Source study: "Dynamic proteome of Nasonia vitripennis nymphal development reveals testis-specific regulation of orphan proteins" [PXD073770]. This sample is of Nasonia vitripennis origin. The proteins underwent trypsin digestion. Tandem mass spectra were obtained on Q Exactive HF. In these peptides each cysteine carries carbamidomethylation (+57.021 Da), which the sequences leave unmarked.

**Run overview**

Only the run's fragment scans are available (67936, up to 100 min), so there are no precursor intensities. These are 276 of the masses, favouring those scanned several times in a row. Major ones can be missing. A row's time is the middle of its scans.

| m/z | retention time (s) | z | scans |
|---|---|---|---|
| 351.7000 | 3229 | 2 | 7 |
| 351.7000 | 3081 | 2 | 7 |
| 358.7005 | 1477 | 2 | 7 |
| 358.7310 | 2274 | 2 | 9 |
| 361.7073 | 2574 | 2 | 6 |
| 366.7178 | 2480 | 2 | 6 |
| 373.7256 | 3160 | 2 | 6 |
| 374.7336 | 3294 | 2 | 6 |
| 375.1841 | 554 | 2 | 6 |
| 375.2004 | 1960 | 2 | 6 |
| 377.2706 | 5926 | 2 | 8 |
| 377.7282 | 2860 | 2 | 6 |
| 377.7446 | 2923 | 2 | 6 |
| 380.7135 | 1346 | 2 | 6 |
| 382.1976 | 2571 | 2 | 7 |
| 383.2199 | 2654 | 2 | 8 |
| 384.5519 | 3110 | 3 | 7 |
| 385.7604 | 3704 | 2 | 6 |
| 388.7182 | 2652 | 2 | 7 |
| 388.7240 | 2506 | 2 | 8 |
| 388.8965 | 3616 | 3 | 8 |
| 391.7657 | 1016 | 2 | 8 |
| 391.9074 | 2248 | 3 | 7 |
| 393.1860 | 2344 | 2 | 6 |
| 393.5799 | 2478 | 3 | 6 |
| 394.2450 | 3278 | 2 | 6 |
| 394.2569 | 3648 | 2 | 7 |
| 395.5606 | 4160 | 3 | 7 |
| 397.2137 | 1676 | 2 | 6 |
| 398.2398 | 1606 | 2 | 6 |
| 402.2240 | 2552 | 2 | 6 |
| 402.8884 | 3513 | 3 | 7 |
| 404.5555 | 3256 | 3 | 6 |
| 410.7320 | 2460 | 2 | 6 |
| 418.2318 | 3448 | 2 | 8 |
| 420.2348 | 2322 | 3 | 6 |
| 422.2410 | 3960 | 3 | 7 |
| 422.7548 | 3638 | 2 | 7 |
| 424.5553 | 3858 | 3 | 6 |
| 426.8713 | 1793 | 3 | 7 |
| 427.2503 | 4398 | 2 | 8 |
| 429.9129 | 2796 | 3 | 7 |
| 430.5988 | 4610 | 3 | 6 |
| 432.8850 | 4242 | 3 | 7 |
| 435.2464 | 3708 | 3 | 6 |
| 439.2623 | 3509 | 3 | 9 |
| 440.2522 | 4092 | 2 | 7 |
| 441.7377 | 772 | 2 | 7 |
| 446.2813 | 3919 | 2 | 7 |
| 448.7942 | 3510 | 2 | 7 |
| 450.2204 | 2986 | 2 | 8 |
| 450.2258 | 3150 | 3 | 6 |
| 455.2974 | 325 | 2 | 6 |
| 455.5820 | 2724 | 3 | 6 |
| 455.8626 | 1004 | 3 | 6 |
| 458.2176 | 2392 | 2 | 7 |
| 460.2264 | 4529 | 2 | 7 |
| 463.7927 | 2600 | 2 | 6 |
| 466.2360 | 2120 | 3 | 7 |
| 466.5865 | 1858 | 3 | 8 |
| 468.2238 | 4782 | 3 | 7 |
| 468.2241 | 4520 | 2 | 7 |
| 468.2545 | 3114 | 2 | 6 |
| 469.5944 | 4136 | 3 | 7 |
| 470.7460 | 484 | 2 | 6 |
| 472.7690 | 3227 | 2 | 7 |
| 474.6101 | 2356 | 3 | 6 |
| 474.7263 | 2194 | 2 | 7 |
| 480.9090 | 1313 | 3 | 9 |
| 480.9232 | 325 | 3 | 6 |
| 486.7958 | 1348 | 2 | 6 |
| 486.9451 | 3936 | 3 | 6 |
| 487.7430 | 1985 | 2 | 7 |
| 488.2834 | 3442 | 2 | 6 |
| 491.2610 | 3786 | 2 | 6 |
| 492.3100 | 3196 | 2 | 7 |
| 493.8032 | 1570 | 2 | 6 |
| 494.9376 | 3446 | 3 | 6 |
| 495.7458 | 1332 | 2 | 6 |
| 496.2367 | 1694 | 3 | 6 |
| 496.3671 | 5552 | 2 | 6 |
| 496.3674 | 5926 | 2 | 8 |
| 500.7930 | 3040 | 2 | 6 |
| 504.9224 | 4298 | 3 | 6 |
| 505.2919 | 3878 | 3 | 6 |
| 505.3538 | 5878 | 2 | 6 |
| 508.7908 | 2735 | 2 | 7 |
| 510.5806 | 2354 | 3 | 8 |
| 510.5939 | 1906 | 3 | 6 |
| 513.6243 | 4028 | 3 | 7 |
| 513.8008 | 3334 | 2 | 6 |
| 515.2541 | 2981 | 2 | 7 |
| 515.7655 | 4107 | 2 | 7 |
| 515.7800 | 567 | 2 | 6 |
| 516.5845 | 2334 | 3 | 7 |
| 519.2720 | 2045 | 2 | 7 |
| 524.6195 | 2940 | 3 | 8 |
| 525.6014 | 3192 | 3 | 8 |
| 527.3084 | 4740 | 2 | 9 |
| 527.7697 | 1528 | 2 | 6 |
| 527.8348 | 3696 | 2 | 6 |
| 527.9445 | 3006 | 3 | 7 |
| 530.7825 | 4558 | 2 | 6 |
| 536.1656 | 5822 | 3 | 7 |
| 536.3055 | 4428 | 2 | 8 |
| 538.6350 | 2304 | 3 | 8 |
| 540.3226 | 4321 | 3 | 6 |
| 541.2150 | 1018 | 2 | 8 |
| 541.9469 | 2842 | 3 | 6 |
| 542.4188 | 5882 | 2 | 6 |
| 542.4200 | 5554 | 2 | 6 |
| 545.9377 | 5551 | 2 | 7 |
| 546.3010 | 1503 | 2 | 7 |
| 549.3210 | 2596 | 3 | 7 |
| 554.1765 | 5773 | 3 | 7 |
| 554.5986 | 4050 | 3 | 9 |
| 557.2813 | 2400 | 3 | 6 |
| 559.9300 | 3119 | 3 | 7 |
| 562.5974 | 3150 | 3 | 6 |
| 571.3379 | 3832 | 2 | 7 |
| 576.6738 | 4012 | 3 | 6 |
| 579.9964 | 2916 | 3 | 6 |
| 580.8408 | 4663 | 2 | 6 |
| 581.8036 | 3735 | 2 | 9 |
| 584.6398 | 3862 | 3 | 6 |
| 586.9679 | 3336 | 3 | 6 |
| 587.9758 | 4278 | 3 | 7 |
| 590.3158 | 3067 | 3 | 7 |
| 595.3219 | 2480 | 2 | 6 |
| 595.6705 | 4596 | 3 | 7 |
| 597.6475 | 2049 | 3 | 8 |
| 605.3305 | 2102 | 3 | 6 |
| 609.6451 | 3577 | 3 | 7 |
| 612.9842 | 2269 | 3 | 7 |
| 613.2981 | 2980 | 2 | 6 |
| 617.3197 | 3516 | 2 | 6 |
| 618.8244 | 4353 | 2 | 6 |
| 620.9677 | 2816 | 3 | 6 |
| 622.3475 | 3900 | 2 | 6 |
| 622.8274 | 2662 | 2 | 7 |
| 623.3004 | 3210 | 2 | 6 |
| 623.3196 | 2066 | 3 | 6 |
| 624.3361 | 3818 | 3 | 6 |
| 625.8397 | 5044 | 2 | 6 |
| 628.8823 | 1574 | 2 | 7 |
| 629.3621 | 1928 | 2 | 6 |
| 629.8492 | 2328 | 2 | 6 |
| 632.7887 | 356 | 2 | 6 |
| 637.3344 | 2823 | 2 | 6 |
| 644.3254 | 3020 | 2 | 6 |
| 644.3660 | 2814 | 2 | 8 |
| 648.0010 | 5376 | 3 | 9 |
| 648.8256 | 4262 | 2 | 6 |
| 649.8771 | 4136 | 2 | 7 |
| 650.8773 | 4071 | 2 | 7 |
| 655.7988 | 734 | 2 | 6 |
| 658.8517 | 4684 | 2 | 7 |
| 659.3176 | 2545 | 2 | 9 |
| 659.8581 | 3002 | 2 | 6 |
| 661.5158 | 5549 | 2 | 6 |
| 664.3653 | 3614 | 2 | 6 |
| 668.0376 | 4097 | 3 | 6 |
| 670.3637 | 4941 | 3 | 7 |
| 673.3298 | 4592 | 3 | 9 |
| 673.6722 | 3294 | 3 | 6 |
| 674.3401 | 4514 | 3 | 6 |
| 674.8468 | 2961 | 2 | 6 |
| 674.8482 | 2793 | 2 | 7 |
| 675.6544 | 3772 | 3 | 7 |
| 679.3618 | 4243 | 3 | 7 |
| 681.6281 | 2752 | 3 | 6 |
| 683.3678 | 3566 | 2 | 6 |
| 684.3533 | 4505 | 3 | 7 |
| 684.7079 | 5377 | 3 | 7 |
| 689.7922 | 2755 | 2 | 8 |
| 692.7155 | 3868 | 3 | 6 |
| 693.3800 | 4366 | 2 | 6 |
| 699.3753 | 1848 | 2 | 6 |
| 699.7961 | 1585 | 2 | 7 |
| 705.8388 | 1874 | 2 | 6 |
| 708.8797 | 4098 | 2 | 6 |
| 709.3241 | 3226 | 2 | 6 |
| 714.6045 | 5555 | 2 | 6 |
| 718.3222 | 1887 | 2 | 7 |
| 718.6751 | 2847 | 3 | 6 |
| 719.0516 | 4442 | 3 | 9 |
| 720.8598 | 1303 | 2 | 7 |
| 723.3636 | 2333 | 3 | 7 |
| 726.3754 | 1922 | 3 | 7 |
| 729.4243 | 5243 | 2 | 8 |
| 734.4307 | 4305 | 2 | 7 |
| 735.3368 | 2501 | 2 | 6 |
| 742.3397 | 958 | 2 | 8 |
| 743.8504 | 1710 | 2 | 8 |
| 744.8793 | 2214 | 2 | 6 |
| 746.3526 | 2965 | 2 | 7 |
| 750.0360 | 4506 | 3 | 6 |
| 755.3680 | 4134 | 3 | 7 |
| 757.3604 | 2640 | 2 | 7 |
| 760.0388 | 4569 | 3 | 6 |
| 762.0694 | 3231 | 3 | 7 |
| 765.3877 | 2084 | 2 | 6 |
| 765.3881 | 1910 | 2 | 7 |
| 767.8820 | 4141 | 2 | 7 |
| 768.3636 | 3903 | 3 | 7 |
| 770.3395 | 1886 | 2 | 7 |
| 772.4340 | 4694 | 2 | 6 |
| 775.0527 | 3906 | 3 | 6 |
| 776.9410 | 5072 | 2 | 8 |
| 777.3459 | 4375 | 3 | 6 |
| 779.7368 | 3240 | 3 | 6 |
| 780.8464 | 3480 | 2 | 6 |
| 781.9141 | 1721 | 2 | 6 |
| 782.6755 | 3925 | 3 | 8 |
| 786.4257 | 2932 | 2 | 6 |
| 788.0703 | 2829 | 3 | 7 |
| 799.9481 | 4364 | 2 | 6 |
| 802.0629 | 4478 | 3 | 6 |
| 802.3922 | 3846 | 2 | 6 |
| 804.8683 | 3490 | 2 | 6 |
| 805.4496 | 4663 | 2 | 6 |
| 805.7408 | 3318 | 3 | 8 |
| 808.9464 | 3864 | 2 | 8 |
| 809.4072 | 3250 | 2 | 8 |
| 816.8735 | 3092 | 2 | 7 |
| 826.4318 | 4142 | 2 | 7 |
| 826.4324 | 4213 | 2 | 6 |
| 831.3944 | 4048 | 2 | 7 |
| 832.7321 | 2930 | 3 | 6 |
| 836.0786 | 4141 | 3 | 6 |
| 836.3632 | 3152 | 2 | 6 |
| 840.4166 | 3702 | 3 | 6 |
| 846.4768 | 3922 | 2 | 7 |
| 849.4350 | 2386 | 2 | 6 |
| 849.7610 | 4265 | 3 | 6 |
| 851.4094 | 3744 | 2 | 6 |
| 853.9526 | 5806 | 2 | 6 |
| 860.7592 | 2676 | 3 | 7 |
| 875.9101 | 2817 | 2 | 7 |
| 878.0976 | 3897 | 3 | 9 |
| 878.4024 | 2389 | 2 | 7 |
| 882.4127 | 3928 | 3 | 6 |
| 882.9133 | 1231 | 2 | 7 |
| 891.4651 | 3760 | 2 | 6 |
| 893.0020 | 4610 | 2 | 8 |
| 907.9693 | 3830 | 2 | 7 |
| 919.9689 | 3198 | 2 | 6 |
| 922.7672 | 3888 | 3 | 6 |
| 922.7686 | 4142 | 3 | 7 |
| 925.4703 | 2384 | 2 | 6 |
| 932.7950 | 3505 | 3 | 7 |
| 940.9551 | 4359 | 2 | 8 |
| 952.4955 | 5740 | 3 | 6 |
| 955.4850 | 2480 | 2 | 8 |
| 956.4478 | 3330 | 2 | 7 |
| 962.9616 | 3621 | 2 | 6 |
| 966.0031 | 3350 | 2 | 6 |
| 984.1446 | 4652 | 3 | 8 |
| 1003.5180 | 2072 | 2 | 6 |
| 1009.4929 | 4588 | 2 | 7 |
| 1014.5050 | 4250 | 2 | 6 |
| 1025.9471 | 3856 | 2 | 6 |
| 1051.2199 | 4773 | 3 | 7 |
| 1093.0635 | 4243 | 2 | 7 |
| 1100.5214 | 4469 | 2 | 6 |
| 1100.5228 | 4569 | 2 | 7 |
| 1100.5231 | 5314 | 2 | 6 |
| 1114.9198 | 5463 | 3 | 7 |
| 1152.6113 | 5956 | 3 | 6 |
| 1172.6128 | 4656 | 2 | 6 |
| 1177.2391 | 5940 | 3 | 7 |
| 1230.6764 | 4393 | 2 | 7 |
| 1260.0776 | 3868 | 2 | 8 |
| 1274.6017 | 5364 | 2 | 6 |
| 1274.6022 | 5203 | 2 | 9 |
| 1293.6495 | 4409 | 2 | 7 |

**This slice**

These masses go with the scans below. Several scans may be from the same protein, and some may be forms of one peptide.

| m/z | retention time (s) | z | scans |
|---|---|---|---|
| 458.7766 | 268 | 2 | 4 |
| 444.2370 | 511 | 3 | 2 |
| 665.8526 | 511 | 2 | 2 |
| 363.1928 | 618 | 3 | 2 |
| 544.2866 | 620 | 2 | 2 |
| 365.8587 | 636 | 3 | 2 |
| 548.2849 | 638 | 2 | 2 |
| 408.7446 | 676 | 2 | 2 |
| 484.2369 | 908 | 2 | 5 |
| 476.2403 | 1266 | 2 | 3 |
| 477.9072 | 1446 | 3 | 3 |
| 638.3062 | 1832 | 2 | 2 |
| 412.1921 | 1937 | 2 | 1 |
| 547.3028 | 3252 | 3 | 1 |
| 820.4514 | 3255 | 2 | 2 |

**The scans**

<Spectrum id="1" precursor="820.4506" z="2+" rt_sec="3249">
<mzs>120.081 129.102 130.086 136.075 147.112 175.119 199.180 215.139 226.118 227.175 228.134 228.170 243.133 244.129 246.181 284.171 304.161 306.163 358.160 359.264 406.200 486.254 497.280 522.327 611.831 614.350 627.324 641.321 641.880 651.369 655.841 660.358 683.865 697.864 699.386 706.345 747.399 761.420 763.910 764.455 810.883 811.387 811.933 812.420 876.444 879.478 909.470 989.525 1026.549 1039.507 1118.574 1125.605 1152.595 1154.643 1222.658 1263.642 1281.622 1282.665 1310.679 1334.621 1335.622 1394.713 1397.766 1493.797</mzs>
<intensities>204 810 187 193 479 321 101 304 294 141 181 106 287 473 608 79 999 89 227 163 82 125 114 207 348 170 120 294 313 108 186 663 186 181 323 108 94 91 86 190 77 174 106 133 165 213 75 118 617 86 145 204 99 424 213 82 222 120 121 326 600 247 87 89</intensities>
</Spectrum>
Proposed peptide: LEDKKFDIEYIVK
Reliability: very strong, 99%
Runners-up: none close
Interpreted peaks:
147.11	y1+
246.18	y2+
359.26	y3+
522.33	y4+
651.37	y5+
764.46	y6+
879.48	y7+
1026.55	y8+
1154.64	y9+
1397.77	y11+
699.39	y11++
763.91	y12++
243.13	b2+
358.16	b3+
486.25	b4+
614.35	b5+
761.42	b6+
876.44	b7+
989.53	b8+
1118.57	b9+
1281.62	b10+
641.32	b10++
1394.71	b11+
697.86	b11++
1493.80	b12+
747.40	b12++
129.10	y1-H2O+
130.09	y1-NH3+
228.17	y2-H2O+
215.14	a2+
811.93	prec-NH3++
244.13	int. DK
120.08	imm(F)
136.08	imm(Y)

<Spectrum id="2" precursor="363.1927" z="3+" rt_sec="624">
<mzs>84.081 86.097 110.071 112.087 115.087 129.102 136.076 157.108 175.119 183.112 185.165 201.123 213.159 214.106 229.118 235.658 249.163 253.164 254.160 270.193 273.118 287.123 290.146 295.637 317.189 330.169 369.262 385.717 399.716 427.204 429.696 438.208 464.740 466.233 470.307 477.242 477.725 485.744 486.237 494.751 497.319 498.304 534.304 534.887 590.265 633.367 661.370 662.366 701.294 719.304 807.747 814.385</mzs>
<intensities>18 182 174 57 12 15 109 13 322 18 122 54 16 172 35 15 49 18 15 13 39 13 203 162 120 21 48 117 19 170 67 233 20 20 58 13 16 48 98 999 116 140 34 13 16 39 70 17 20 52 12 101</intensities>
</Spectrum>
Proposed peptide: VLREYHDR
Reliability: very strong, 99%
Runners-up: none close
Interpreted peaks:
175.12	y1+
290.15	y2+
427.20	y3+
214.11	y3++
590.27	y4+
295.64	y4++
719.30	y5+
438.21	y6++
494.75	y7++
330.17	y7+++
213.16	b2+
369.26	b3+
498.30	b4+
661.37	b5+
399.72	b6++
157.11	y1-H2O+
273.12	y2-NH3+
287.12	y4-NH3++
701.29	y5-H2O+
429.70	y6-NH3++
485.74	y7-H2O++
486.24	y7-NH3++
185.17	a2+
470.31	a4+
633.37	a5+
270.19	int. LR
86.10	imm(L/I)
110.07	imm(H)
112.09	imm(R-NH3)
136.08	imm(Y)

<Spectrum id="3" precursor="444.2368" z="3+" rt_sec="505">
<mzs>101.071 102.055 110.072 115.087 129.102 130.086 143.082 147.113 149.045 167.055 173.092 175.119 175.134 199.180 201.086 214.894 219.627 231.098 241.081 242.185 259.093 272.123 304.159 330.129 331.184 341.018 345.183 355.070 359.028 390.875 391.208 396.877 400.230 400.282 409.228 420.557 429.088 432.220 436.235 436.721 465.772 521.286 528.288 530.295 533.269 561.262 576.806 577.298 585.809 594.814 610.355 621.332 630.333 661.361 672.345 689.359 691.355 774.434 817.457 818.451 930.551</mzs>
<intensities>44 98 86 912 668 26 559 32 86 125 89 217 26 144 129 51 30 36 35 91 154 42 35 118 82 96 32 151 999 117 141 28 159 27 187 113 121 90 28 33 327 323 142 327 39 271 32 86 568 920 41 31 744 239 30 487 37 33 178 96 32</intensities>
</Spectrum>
Proposed peptide: AAEELKKEQER
Reliability: very strong, 99%
Runners-up: none close
Interpreted peaks:
175.12	y1+
304.16	y2+
432.22	y3+
561.26	y4+
689.36	y5+
345.18	y5++
817.46	y6+
409.23	y6++
465.77	y7++
530.30	y8++
594.81	y9++
396.88	y9+++
630.33	y10++
420.56	y10+++
143.08	b2+
272.12	b3+
400.23	y6-H2O++
521.29	y8-H2O++
585.81	y9-H2O++
621.33	y10-H2O++
115.09	a2+
173.09	int. AE-CO
201.09	int. AE
231.10	int. EE-CO
241.08	int. EE-H2O
242.19	int. LK
259.09	int. EE
330.13	int. AEE
101.07	imm(Q)
102.06	imm(E)

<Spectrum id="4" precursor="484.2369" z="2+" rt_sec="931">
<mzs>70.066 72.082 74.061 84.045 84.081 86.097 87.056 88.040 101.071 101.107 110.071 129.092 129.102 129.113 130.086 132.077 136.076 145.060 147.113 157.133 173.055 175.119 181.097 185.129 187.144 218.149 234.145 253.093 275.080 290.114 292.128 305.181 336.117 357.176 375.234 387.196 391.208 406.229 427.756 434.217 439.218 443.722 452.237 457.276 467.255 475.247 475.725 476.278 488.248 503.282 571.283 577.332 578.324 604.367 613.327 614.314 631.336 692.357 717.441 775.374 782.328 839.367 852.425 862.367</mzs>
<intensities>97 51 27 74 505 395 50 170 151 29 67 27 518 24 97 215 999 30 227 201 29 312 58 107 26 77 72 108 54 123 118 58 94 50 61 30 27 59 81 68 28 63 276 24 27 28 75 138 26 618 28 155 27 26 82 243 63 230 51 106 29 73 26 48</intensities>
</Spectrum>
Proposed peptide: KGFM(ox)TPDR
Reliability: strong, 90%
Runners-up: none close
Interpreted peaks:
175.12	y1+
387.20	y3+
488.25	y4+
839.37	y7+
571.28	y5-CH4SO+
775.37	y7-CH4SO+
101.11	a1+
452.24	prec-CH4SO++
475.73	prec-NH3++
70.07	imm(P)
74.06	imm(T)
84.08	imm(K-NH3)
88.04	imm(D)
129.11	imm(R)

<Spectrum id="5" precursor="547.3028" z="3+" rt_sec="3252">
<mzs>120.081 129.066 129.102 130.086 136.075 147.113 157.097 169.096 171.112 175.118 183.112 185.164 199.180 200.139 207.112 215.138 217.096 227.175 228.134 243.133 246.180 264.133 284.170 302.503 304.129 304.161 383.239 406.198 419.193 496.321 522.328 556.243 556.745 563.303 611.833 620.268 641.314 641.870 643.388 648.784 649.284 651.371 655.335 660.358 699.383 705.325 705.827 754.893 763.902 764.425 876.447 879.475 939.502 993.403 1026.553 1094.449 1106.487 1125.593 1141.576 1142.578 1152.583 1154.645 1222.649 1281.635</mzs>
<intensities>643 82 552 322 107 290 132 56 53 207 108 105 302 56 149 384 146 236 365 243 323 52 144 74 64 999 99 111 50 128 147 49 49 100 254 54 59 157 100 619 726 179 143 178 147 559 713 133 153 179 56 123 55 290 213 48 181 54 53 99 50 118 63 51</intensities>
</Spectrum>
The same neutral mass as scan 1, at another charge and at about the same time. Recurring here: that scan's y2+, y4+, y5+, y7+, y8+, y9+, y11++ and y12++.
Proposed peptide: LEDKKFDIEYIVK
Reliability: very strong, 99%
Runners-up: none close
Interpreted peaks:
147.11	y1+
246.18	y2+
522.33	y4+
651.37	y5+
879.48	y7+
1026.55	y8+
1154.65	y9+
641.87	y10++
699.38	y11++
763.90	y12++
243.13	b2+
876.45	b7+
1281.64	b10+
641.31	b10++
129.10	y1-H2O+
130.09	y1-NH3+
754.89	y12-H2O++
215.14	a2+
406.20	int. IEY
120.08	imm(F)
136.08	imm(Y)
Probably co-isolated: FSSPPPNAAEFVIHK [z=3] - y2+ 284.17, b4+ 419.19, y4+ 496.32, y5+ 643.39, y11+ 1222.65

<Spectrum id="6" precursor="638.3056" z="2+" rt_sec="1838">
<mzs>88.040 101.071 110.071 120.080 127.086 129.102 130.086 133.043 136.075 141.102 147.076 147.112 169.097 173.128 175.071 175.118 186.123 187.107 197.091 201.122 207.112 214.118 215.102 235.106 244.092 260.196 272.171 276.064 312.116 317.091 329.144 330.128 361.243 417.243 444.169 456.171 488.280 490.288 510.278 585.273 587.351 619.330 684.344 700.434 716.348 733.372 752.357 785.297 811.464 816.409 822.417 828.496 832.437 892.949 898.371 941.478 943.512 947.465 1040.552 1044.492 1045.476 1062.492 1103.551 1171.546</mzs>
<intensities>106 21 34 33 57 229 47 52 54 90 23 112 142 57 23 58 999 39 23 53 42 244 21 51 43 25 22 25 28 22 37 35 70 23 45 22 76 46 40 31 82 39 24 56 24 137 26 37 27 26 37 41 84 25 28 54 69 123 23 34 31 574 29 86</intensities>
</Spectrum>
Proposed peptide: NVDDVNEETIK
Reliability: very strong, 99%
Runners-up: none close
Interpreted peaks:
147.11	y1+
260.20	y2+
361.24	y3+
490.29	y4+
619.33	y5+
733.37	y6+
832.44	y7+
947.47	y8+
1062.49	y9+
214.12	b2+
329.14	b3+
444.17	b4+
129.10	y1-H2O+
130.09	y1-NH3+
716.35	y6-NH3+
197.09	b2-NH3+
312.12	b3-NH3+
186.12	a2+
187.11	int. VD-CO
215.10	int. VD
244.09	int. NE
330.13	int. VDD
88.04	imm(D)

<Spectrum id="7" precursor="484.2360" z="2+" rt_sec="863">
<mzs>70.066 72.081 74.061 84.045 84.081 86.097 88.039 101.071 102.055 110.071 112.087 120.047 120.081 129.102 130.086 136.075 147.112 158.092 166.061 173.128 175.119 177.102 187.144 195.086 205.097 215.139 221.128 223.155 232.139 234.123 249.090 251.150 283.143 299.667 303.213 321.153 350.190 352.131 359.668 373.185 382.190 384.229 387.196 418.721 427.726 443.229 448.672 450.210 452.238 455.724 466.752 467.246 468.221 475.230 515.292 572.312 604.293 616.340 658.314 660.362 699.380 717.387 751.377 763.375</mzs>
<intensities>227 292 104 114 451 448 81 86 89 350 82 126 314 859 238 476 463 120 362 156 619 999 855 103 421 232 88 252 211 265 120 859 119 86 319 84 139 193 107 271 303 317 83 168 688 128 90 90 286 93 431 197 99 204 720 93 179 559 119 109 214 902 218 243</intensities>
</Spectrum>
Proposed peptide: GFM(ox)TPDRK
Reliability: very strong, 99%
Runners-up: none close
Interpreted peaks:
147.11	y1+
303.21	y2+
515.29	y4+
616.34	y5+
763.38	y6+
382.19	y6++
455.72	y7++
205.10	b2+
352.13	b3+
129.10	y1-H2O+
130.09	y1-NH3+
299.67	y5-H2O++
699.38	y6-CH4SO+
350.19	y6-CH4SO++
373.19	y6-H2O++
177.10	a2+
452.24	prec-CH4SO++
475.23	prec-H2O++
70.07	imm(P)
74.06	imm(T)
84.08	imm(K-NH3)
88.04	imm(D)
112.09	imm(R-NH3)
120.08	imm(F)

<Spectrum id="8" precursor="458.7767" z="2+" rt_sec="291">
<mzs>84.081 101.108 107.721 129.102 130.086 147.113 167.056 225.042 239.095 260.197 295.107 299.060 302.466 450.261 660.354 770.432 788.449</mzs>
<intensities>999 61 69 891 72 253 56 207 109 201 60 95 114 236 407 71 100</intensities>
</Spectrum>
Proposed peptide: KKAAEELK
Reliability: strong, 90%
Runners-up: none close
Interpreted peaks:
147.11	y1+
260.20	y2+
660.35	y6+
788.45	y7+
770.43	b7+
129.10	y1-H2O+
130.09	y1-NH3+
101.11	a1+
450.26	prec-NH3++
84.08	imm(K-NH3)

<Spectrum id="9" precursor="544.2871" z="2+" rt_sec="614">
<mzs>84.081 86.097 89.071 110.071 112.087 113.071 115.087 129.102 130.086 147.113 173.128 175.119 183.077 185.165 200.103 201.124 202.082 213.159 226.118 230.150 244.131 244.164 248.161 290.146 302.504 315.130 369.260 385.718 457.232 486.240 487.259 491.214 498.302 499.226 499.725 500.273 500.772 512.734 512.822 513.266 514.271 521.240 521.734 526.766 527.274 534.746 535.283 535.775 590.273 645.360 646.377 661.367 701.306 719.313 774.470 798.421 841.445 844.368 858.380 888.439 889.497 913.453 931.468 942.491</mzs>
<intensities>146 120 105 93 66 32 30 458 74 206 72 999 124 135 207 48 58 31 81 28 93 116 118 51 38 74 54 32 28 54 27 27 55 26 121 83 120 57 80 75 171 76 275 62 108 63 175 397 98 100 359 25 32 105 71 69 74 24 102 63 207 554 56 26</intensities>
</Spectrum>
Same neutral mass as scan 2, in a different charge state and at about the same time. The peaks in common include scan 2's b2+, b3+, b4+, b5+, y1+, y2+, y4+ and y5+.
Proposed peptide: VLREYHDR
Reliability: very strong, 99%
Runners-up: none close
Interpreted peaks:
175.12	y1+
290.15	y2+
590.27	y4+
719.31	y5+
213.16	b2+
369.26	b3+
498.30	b4+
661.37	b5+
798.42	b6+
913.45	b7+
457.23	b7++
701.31	y5-H2O+
858.38	y6-NH3+
486.24	y7-NH3++
185.17	a2+
535.28	prec-H2O++
535.78	prec-NH3++
86.10	imm(L/I)
110.07	imm(H)
112.09	imm(R-NH3)
Probably co-isolated: AQDKPSTLTK [z=2] - y1+ 147.11, b2+ 200.10, y2+ 248.16, b3+ 315.13, y6+ 646.38, y7+ 774.47, b8+ 841.45, y8+ 889.50, b9+ 942.49

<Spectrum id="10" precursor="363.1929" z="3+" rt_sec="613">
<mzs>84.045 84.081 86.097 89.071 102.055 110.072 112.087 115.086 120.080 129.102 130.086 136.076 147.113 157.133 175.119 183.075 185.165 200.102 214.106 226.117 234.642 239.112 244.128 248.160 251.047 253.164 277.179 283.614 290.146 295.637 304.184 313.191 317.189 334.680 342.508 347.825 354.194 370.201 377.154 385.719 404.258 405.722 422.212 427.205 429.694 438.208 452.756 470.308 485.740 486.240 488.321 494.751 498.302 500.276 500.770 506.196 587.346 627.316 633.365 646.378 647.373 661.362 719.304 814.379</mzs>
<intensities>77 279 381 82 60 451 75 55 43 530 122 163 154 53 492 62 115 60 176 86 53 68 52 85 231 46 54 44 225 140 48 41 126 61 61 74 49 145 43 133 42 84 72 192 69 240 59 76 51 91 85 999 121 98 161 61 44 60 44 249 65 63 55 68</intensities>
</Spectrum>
The same precursor as scan 2 and at about the same time. Recurring here: that scan's y1+, y2+, y3+, y3++, y4++, y5+, y6++ and y7++.
Proposed peptide: VLREYHDR
Reliability: very strong, 99%
Runners-up: none close
Interpreted peaks:
175.12	y1+
290.15	y2+
427.21	y3+
214.11	y3++
295.64	y4++
719.30	y5+
438.21	y6++
494.75	y7++
498.30	b4+
661.36	b5+
429.69	y6-NH3++
485.74	y7-H2O++
486.24	y7-NH3++
185.17	a2+
470.31	a4+
84.05	imm(E-H2O)
86.10	imm(L/I)
102.06	imm(E)
110.07	imm(H)
112.09	imm(R-NH3)
136.08	imm(Y)

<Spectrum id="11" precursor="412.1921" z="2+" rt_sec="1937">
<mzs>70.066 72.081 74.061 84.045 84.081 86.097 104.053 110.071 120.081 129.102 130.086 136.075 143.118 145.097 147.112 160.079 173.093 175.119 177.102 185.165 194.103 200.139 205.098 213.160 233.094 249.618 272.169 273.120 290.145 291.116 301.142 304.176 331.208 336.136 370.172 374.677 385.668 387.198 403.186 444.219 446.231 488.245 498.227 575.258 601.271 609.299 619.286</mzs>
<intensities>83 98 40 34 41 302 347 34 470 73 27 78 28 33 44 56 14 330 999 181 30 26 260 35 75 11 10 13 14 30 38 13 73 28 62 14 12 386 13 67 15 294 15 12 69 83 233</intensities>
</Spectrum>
Against scan 4, this peptide measures about 144.09 Da lighter. Shared peaks include that scan's y1+, y3+ and y4+.
Proposed peptide: GFMTPDR
Reliability: very strong, 99%
Runners-up: none close
Interpreted peaks:
175.12	y1+
290.15	y2+
387.20	y3+
488.25	y4+
619.29	y5+
205.10	b2+
336.14	b3+
273.12	y2-NH3+
370.17	y3-NH3+
601.27	y5-H2O+
301.14	y5-H2O++
374.68	y6-H2O++
177.10	a2+
403.19	prec-H2O++
233.09	int. MT
70.07	imm(P)
74.06	imm(T)
104.05	imm(M)
120.08	imm(F)

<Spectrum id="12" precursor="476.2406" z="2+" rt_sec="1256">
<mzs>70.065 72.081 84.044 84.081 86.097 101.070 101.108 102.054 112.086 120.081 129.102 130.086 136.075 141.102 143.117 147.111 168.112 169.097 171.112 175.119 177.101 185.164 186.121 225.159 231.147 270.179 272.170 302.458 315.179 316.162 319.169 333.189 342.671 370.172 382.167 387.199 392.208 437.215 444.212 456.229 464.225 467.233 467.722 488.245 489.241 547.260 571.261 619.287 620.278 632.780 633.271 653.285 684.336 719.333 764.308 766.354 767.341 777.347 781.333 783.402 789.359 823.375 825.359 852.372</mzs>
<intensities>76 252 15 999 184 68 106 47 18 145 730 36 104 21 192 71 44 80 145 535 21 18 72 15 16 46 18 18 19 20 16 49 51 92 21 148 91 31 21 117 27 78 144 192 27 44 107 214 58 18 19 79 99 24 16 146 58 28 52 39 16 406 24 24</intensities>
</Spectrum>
Against scan 4, the neutral mass is about 15.99 Da lighter. Shared peaks include that scan's y1+, y3+ and y4+. Shifted by that mass: that scan's y7+ to 823.38.
Proposed peptide: KGFMTPDR
Reliability: very strong, 99%
Runners-up: none close
Interpreted peaks:
175.12	y1+
387.20	y3+
488.25	y4+
619.29	y5+
766.35	y6+
823.38	y7+
186.12	b2+
333.19	b3+
464.23	b4+
777.35	b7+
370.17	y3-NH3+
168.11	b2-H2O+
169.10	b2-NH3+
315.18	b3-H2O+
316.16	b3-NH3+
547.26	b5-H2O+
101.11	a1+
467.23	prec-H2O++
467.72	prec-NH3++
70.07	imm(P)
84.08	imm(K-NH3)
112.09	imm(R-NH3)
120.08	imm(F)

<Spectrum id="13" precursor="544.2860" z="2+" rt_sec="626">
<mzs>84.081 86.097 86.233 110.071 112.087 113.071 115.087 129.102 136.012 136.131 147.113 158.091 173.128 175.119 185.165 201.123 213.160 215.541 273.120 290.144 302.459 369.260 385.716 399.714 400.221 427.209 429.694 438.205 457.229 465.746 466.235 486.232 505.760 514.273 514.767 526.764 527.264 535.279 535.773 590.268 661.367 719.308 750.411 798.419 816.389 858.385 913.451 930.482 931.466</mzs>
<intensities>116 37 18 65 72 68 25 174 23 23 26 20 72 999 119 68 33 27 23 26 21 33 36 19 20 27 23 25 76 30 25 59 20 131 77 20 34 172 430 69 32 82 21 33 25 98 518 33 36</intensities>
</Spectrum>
The same neutral mass as scan 10, at another charge and at about the same time. Shared peaks include scan 10's b5+, y1+, y2+, y3+, y5+ and y6++.
Proposed peptide: VLREYHDR
Reliability: very strong, 99%
Runners-up: none close
Interpreted peaks:
175.12	y1+
290.14	y2+
427.21	y3+
590.27	y4+
719.31	y5+
438.21	y6++
213.16	b2+
369.26	b3+
661.37	b5+
798.42	b6+
399.71	b6++
913.45	b7+
457.23	b7++
158.09	y1-NH3+
273.12	y2-NH3+
858.39	y6-NH3+
429.69	y6-NH3++
486.23	y7-NH3++
185.17	a2+
535.28	prec-H2O++
535.77	prec-NH3++
86.10	imm(L/I)
110.07	imm(H)
112.09	imm(R-NH3)

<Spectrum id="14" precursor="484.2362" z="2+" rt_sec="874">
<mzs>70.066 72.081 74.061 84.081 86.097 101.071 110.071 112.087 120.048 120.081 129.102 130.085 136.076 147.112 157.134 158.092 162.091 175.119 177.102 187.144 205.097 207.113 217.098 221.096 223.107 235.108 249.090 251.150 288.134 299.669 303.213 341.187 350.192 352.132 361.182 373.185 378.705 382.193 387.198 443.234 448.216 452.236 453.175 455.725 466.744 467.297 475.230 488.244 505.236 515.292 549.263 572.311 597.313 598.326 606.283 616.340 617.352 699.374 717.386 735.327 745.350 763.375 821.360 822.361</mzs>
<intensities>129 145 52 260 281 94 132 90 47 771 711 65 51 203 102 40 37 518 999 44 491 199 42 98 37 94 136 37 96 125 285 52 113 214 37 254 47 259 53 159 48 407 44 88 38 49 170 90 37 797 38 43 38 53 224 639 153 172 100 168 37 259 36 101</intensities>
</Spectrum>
The same precursor as scan 7 and at about the same time. The peaks in common include scan 7's b3+, y1+, y2+, y4+, y5+, y6+, y6++ and y7++.
Proposed peptide: GFM(ox)TPDRK
Reliability: very strong, 99%
Runners-up: none close
Interpreted peaks:
147.11	y1+
303.21	y2+
515.29	y4+
616.34	y5+
763.38	y6+
382.19	y6++
455.73	y7++
205.10	b2+
352.13	b3+
453.18	b4+
821.36	b7+
129.10	y1-H2O+
130.09	y1-NH3+
598.33	y5-H2O+
299.67	y5-H2O++
699.37	y6-CH4SO+
350.19	y6-CH4SO++
373.19	y6-H2O++
288.13	b3-CH4SO+
177.10	a2+
452.24	prec-CH4SO++
475.23	prec-H2O++
221.10	int. M(ox)T-CO
249.09	int. M(ox)T
70.07	imm(P)
74.06	imm(T)
84.08	imm(K-NH3)
112.09	imm(R-NH3)
120.08	imm(F)
Probably co-isolated: FSEGTSADR [z=2] - y1+ 175.12, b2+ 235.11, y3+ 361.18, y4+ 448.22, y5+ 549.26, y6+ 606.28, y7+ 735.33, y8+ 822.36

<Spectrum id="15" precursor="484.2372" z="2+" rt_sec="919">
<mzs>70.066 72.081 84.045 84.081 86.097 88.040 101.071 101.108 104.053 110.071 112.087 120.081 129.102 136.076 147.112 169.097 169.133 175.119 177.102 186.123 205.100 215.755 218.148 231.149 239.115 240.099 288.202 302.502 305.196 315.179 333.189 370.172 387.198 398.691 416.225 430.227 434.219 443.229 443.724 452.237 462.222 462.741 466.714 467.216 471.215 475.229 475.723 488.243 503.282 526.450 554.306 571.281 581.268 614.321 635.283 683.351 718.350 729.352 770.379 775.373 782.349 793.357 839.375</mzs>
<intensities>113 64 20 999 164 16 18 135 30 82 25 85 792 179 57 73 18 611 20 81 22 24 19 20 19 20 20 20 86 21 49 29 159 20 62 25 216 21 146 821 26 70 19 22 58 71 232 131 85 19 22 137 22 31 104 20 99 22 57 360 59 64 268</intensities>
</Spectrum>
The same precursor as scan 4 and at about the same time. Recurring here: scan 4's y1+, y3+, y4+ and y7+.
Proposed peptide: KGFM(ox)TPDR
Reliability: very strong, 99%
Runners-up: none close
Interpreted peaks:
175.12	y1+
387.20	y3+
488.24	y4+
635.28	y5+
782.35	y6+
839.38	y7+
186.12	b2+
333.19	b3+
581.27	b5+
793.36	b7+
370.17	y3-NH3+
471.22	y4-NH3+
571.28	y5-CH4SO+
718.35	y6-CH4SO+
775.37	y7-CH4SO+
169.10	b2-NH3+
315.18	b3-H2O+
416.23	b4-CH4SO+
462.22	b4-H2O+
729.35	b7-CH4SO+
101.11	a1+
305.20	a3+
452.24	prec-CH4SO++
475.23	prec-H2O++
475.72	prec-NH3++
70.07	imm(P)
84.08	imm(K-NH3)
88.04	imm(D)
104.05	imm(M)
112.09	imm(R-NH3)
120.08	imm(F)

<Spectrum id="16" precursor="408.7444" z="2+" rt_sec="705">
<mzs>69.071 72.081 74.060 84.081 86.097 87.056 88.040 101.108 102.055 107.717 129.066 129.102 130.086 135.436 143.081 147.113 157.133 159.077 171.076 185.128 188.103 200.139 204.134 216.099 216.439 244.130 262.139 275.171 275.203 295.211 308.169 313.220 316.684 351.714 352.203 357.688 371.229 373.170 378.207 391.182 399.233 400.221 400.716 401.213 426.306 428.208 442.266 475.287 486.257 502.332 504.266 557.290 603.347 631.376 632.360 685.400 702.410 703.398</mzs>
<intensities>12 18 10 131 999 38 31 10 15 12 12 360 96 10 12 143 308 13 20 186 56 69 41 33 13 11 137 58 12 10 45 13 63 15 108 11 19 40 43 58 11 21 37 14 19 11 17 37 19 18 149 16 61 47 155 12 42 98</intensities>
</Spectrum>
Proposed peptide: IAKLEDK
Reliability: very strong, 99%
Runners-up: none close
Interpreted peaks:
147.11	y1+
262.14	y2+
391.18	y3+
504.27	y4+
632.36	y5+
316.68	y5++
703.40	y6+
352.20	y6++
185.13	b2+
313.22	b3+
426.31	b4+
129.10	y1-H2O+
130.09	y1-NH3+
244.13	y2-H2O+
373.17	y3-H2O+
486.26	y4-H2O+
308.17	y5-NH3++
295.21	b3-H2O+
157.13	a2+
200.14	int. AK
371.23	int. KLE
442.27	int. AKLE
84.08	imm(K-NH3)
86.10	imm(L/I)
88.04	imm(D)
101.11	imm(K)
102.06	imm(E)

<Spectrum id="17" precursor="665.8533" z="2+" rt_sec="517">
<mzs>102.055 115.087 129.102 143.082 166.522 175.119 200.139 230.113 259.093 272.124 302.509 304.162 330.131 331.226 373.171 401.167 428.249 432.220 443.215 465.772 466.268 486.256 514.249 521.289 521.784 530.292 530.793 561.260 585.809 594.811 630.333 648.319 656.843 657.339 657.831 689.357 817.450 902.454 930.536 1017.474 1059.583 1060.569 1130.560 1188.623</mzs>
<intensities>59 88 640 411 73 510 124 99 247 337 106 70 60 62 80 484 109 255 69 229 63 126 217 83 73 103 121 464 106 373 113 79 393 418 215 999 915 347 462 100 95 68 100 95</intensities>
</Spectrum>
Same neutral mass as scan 3, at another charge and at about the same time. Shared peaks include scan 3's y3+, y4+, y5+, y6+, y7++, y8++, y9++ and y10++.
Proposed peptide: AAEELKKEQER
Reliability: very strong, 99%
Runners-up: none close
Interpreted peaks:
175.12	y1+
304.16	y2+
432.22	y3+
561.26	y4+
689.36	y5+
817.45	y6+
930.54	y7+
465.77	y7++
1059.58	y8+
530.29	y8++
1188.62	y9+
594.81	y9++
630.33	y10++
143.08	b2+
272.12	b3+
401.17	b4+
514.25	b5+
521.29	y8-H2O++
521.78	y8-NH3++
585.81	y9-H2O++
115.09	a2+
373.17	a4+
486.26	a5+
656.84	prec-H2O++
657.34	prec-NH3++
259.09	int. EE
330.13	int. AEE
443.22	int. AEEL
102.06	imm(E)
530.79	y8++ isotope

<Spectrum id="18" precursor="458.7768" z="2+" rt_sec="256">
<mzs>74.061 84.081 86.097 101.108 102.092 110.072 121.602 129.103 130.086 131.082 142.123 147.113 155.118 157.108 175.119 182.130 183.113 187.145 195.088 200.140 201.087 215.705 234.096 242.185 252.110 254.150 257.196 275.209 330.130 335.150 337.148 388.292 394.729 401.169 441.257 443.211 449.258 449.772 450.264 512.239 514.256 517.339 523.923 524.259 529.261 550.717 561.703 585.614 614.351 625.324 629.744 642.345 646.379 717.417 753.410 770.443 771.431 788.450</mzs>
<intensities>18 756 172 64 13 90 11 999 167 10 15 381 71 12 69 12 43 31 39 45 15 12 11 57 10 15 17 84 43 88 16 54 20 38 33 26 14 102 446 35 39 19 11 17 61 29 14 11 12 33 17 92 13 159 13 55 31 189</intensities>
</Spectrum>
Proposed peptide: KAAEELKK
Reliability: very strong, 99%
Runners-up: none close
Interpreted peaks:
147.11	y1+
275.21	y2+
388.29	y3+
517.34	y4+
646.38	y5+
717.42	y6+
788.45	y7+
394.73	y7++
200.14	b2+
529.26	b5+
642.35	b6+
770.44	b7+
129.10	y1-H2O+
130.09	y1-NH3+
257.20	y2-H2O+
771.43	y7-NH3+
182.13	b2-H2O+
183.11	b2-NH3+
254.15	b3-NH3+
512.24	b5-NH3+
625.32	b6-NH3+
753.41	b7-NH3+
101.11	a1+
614.35	a6+
449.77	prec-H2O++
450.26	prec-NH3++
201.09	int. AE
242.19	int. LK
330.13	int. AEE
401.17	int. AAEE
443.21	int. AEEL
84.08	imm(K-NH3)
86.10	imm(L/I)

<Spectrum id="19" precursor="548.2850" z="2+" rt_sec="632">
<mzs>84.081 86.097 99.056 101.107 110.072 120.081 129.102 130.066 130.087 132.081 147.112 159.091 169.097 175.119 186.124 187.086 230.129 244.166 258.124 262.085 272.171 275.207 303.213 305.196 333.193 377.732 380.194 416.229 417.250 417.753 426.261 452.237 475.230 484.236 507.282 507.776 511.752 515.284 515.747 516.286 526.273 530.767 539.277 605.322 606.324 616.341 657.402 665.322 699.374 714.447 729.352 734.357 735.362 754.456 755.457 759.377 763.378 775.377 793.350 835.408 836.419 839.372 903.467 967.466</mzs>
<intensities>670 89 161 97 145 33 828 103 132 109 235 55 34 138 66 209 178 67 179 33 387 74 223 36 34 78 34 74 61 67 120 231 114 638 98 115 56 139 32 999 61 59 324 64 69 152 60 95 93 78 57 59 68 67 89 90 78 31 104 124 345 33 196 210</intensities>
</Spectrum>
Against scan 15, this peptide measures about 128.10 Da heavier. The peaks in common include that scan's b2+, b3+ and b7+. Shifted by that mass: that scan's y1+ to 303.21 (y2+ here), y4+ to 616.34 (y5+ here), y5+ to 763.38 (y6+ here), y7+ to 967.47 (y8+ here).
Proposed peptide: KGFM(ox)TPDRK
Reliability: very strong, 99%
Runners-up: none close
Interpreted peaks:
147.11	y1+
303.21	y2+
616.34	y5+
763.38	y6+
967.47	y8+
484.24	y8++
186.12	b2+
333.19	b3+
793.35	b7+
475.23	b8++
129.10	y1-H2O+
130.09	y1-NH3+
699.37	y6-CH4SO+
903.47	y8-CH4SO+
452.24	y8-CH4SO++
169.10	b2-NH3+
416.23	b4-CH4SO+
729.35	b7-CH4SO+
101.11	a1+
305.20	a3+
516.29	prec-CH4SO++
539.28	prec-H2O++
84.08	imm(K-NH3)
120.08	imm(F)

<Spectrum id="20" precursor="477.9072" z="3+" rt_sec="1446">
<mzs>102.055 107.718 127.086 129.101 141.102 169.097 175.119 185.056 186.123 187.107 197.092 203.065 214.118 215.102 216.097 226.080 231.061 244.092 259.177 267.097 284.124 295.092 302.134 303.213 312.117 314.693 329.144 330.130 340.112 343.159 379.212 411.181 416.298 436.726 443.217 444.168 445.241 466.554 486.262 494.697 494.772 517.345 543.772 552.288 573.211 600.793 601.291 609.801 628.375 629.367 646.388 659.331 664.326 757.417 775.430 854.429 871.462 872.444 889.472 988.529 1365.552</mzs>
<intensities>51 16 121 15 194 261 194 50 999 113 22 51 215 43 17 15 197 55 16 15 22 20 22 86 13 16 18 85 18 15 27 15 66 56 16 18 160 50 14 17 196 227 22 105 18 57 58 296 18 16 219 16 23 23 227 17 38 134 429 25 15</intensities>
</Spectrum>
Against scan 6, this peptide measures about 156.10 Da heavier. Recurring here: that scan's b2+, b3+ and b4+. Shifted by that mass: that scan's y1+ to 303.21 (y2+ here), y2+ to 416.30 (y3+ here), y3+ to 517.35 (y4+ here), y4+ to 646.39 (y5+ here), y5+ to 775.43 (y6+ here).
Proposed peptide: NVDDVNEETIKR
Reliability: very strong, 99%
Runners-up: none close
Interpreted peaks:
175.12	y1+
303.21	y2+
416.30	y3+
517.35	y4+
259.18	y4++
646.39	y5+
775.43	y6+
889.47	y7+
445.24	y7++
494.77	y8++
552.29	y9++
609.80	y10++
659.33	y11++
214.12	b2+
329.14	b3+
444.17	b4+
628.38	y5-H2O+
629.37	y5-NH3+
314.69	y5-H2O++
757.42	y6-H2O+
379.21	y6-H2O++
871.46	y7-H2O+
872.44	y7-NH3+
436.73	y7-NH3++
486.26	y8-NH3++
543.77	y9-NH3++
600.79	y10-H2O++
601.29	y10-NH3++
197.09	b2-NH3+
312.12	b3-NH3+
186.12	a2+
187.11	int. VD-CO
203.07	int. DD-CO
215.10	int. VD
216.10	int. NE-CO
226.08	int. NE-H2O
231.06	int. DD
244.09	int. NE
330.13	int. VDD
343.16	int. VNE
102.06	imm(E)

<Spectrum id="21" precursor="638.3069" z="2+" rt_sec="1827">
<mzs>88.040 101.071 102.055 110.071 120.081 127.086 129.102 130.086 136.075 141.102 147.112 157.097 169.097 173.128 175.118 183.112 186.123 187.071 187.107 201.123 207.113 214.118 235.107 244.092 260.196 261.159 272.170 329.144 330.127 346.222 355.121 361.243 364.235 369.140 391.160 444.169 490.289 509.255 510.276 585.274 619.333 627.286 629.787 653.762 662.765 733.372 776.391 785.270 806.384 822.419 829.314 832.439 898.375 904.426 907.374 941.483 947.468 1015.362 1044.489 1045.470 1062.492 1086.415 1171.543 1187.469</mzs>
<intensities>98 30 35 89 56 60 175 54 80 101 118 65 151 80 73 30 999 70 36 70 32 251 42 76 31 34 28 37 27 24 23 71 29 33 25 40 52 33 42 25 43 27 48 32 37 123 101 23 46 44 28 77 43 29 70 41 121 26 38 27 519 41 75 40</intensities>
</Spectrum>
Same precursor as scan 6 and at about the same time. Recurring here: that scan's y2+, y3+, y4+, y5+, y6+, y7+, y8+ and y9+.
Proposed peptide: NVDDVNEETIK
Reliability: very strong, 99%
Runners-up: none close
Interpreted peaks:
147.11	y1+
260.20	y2+
361.24	y3+
490.29	y4+
619.33	y5+
733.37	y6+
832.44	y7+
947.47	y8+
1062.49	y9+
214.12	b2+
329.14	b3+
444.17	b4+
129.10	y1-H2O+
130.09	y1-NH3+
1044.49	y9-H2O+
1045.47	y9-NH3+
186.12	a2+
629.79	prec-NH3++
244.09	int. NE
330.13	int. VDD
88.04	imm(D)
102.06	imm(E)

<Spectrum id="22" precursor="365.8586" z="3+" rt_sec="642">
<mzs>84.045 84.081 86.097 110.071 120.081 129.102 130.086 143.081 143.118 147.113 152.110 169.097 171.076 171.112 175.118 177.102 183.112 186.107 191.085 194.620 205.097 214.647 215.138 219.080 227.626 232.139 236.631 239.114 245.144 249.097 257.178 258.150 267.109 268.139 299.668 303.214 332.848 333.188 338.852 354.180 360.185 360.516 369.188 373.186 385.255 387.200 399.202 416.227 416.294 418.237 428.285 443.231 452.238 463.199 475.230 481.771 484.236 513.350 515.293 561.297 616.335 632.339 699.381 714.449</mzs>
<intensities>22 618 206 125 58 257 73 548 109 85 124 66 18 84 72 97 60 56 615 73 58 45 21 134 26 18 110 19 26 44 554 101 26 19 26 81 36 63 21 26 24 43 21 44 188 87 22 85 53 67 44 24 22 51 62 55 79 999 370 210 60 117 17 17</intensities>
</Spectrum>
Same neutral mass as scan 19, at another charge and at about the same time. Recurring here: scan 19's b3+, b8++, y1+, y2+, y5+ and y8++.
Proposed peptide: KGFM(ox)TPDRK
Reliability: very strong, 99%
Runners-up: none close
Interpreted peaks:
147.11	y1+
303.21	y2+
152.11	y2++
418.24	y3+
515.29	y4+
258.15	y4++
616.34	y5+
484.24	y8++
333.19	b3+
475.23	b8++
129.10	y1-H2O+
130.09	y1-NH3+
299.67	y5-H2O++
699.38	y6-CH4SO+
373.19	y6-H2O++
452.24	y8-CH4SO++
169.10	b2-NH3+
416.23	b4-CH4SO+
463.20	b4-NH3+
360.19	prec-NH3+++
84.08	imm(K-NH3)
120.08	imm(F)

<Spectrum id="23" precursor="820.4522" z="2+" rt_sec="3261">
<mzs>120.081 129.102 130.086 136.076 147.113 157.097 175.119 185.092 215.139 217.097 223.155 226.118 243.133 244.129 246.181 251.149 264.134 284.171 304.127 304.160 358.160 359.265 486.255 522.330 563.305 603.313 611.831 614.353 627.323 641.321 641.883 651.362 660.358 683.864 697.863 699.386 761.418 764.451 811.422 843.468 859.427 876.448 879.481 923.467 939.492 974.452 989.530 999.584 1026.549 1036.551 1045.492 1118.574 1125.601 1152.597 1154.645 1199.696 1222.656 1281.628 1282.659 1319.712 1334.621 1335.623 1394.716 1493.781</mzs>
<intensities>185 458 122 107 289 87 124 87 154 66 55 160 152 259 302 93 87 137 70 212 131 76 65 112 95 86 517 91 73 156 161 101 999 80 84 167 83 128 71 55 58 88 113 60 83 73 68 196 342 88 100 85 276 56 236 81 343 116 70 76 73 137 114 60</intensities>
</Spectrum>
Same precursor as scan 1 and at about the same time. The peaks in common include that scan's y2+, y3+, y4+, y6+, y7+, y8+, y9+ and y11++.
Proposed peptide: LEDKKFDIEYIVK
Reliability: very strong, 99%
Runners-up: none close
Interpreted peaks:
147.11	y1+
246.18	y2+
359.27	y3+
522.33	y4+
764.45	y6+
879.48	y7+
1026.55	y8+
1154.65	y9+
699.39	y11++
243.13	b2+
358.16	b3+
486.26	b4+
614.35	b5+
761.42	b6+
876.45	b7+
989.53	b8+
1118.57	b9+
1281.63	b10+
641.32	b10++
1394.72	b11+
697.86	b11++
1493.78	b12+
129.10	y1-H2O+
130.09	y1-NH3+
215.14	a2+
244.13	int. DK
120.08	imm(F)
136.08	imm(Y)
Probably co-isolated: FSSPPPNAAEFVIHK [z=2] - y2+ 284.17, y7+ 843.47, y10+ 1125.60, y11+ 1222.66, y12+ 1319.71

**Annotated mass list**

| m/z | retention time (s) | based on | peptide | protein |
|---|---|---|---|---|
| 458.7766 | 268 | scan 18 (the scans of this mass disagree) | KAAEELKK | Troponin I (A0A7M7QRK2) |
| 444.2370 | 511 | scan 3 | AAEELKKEQER | Troponin I (A0A7M7QRK2) |
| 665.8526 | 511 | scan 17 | AAEELKKEQER | Troponin I (A0A7M7QRK2) |
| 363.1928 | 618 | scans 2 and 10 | VLREYHDR | Troponin I (A0A7M7QRK2) |
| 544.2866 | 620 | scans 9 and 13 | VLREYHDR | Troponin I (A0A7M7QRK2) |
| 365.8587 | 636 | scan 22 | KGFM(ox)TPDRK | Troponin I (A0A7M7QRK2) |
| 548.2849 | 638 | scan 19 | KGFM(ox)TPDRK | Troponin I (A0A7M7QRK2) |
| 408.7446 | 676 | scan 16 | IAKLEDK | Troponin I (A0A7M7QRK2) |
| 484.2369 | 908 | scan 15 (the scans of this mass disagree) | KGFM(ox)TPDR | Troponin I (A0A7M7QRK2) |
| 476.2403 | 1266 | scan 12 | KGFMTPDR | Troponin I (A0A7M7QRK2) |
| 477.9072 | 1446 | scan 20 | NVDDVNEETIKR | Troponin I (A0A7M7QRK2) |
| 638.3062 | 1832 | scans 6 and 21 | NVDDVNEETIK | Troponin I (A0A7M7QRK2) |
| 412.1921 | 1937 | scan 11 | GFMTPDR | Troponin I (A0A7M7QRK2) |
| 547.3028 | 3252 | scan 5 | LEDKKFDIEYIVK | Troponin I (A0A7M7QRK2) |
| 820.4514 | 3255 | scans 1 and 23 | LEDKKFDIEYIVK | Troponin I (A0A7M7QRK2) |

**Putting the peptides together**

- Scans 1, 2, 3, 4, 5, 6, 7, 8, 9, 10, 11, 12, 13, 14, 15, 16, 17, 18, 19, 20, 21, 22 and 23: 12 peptides of Troponin I (A0A7M7QRK2). These scans cover residues 42-50, 59-71 and 89-124 of its 204 residues.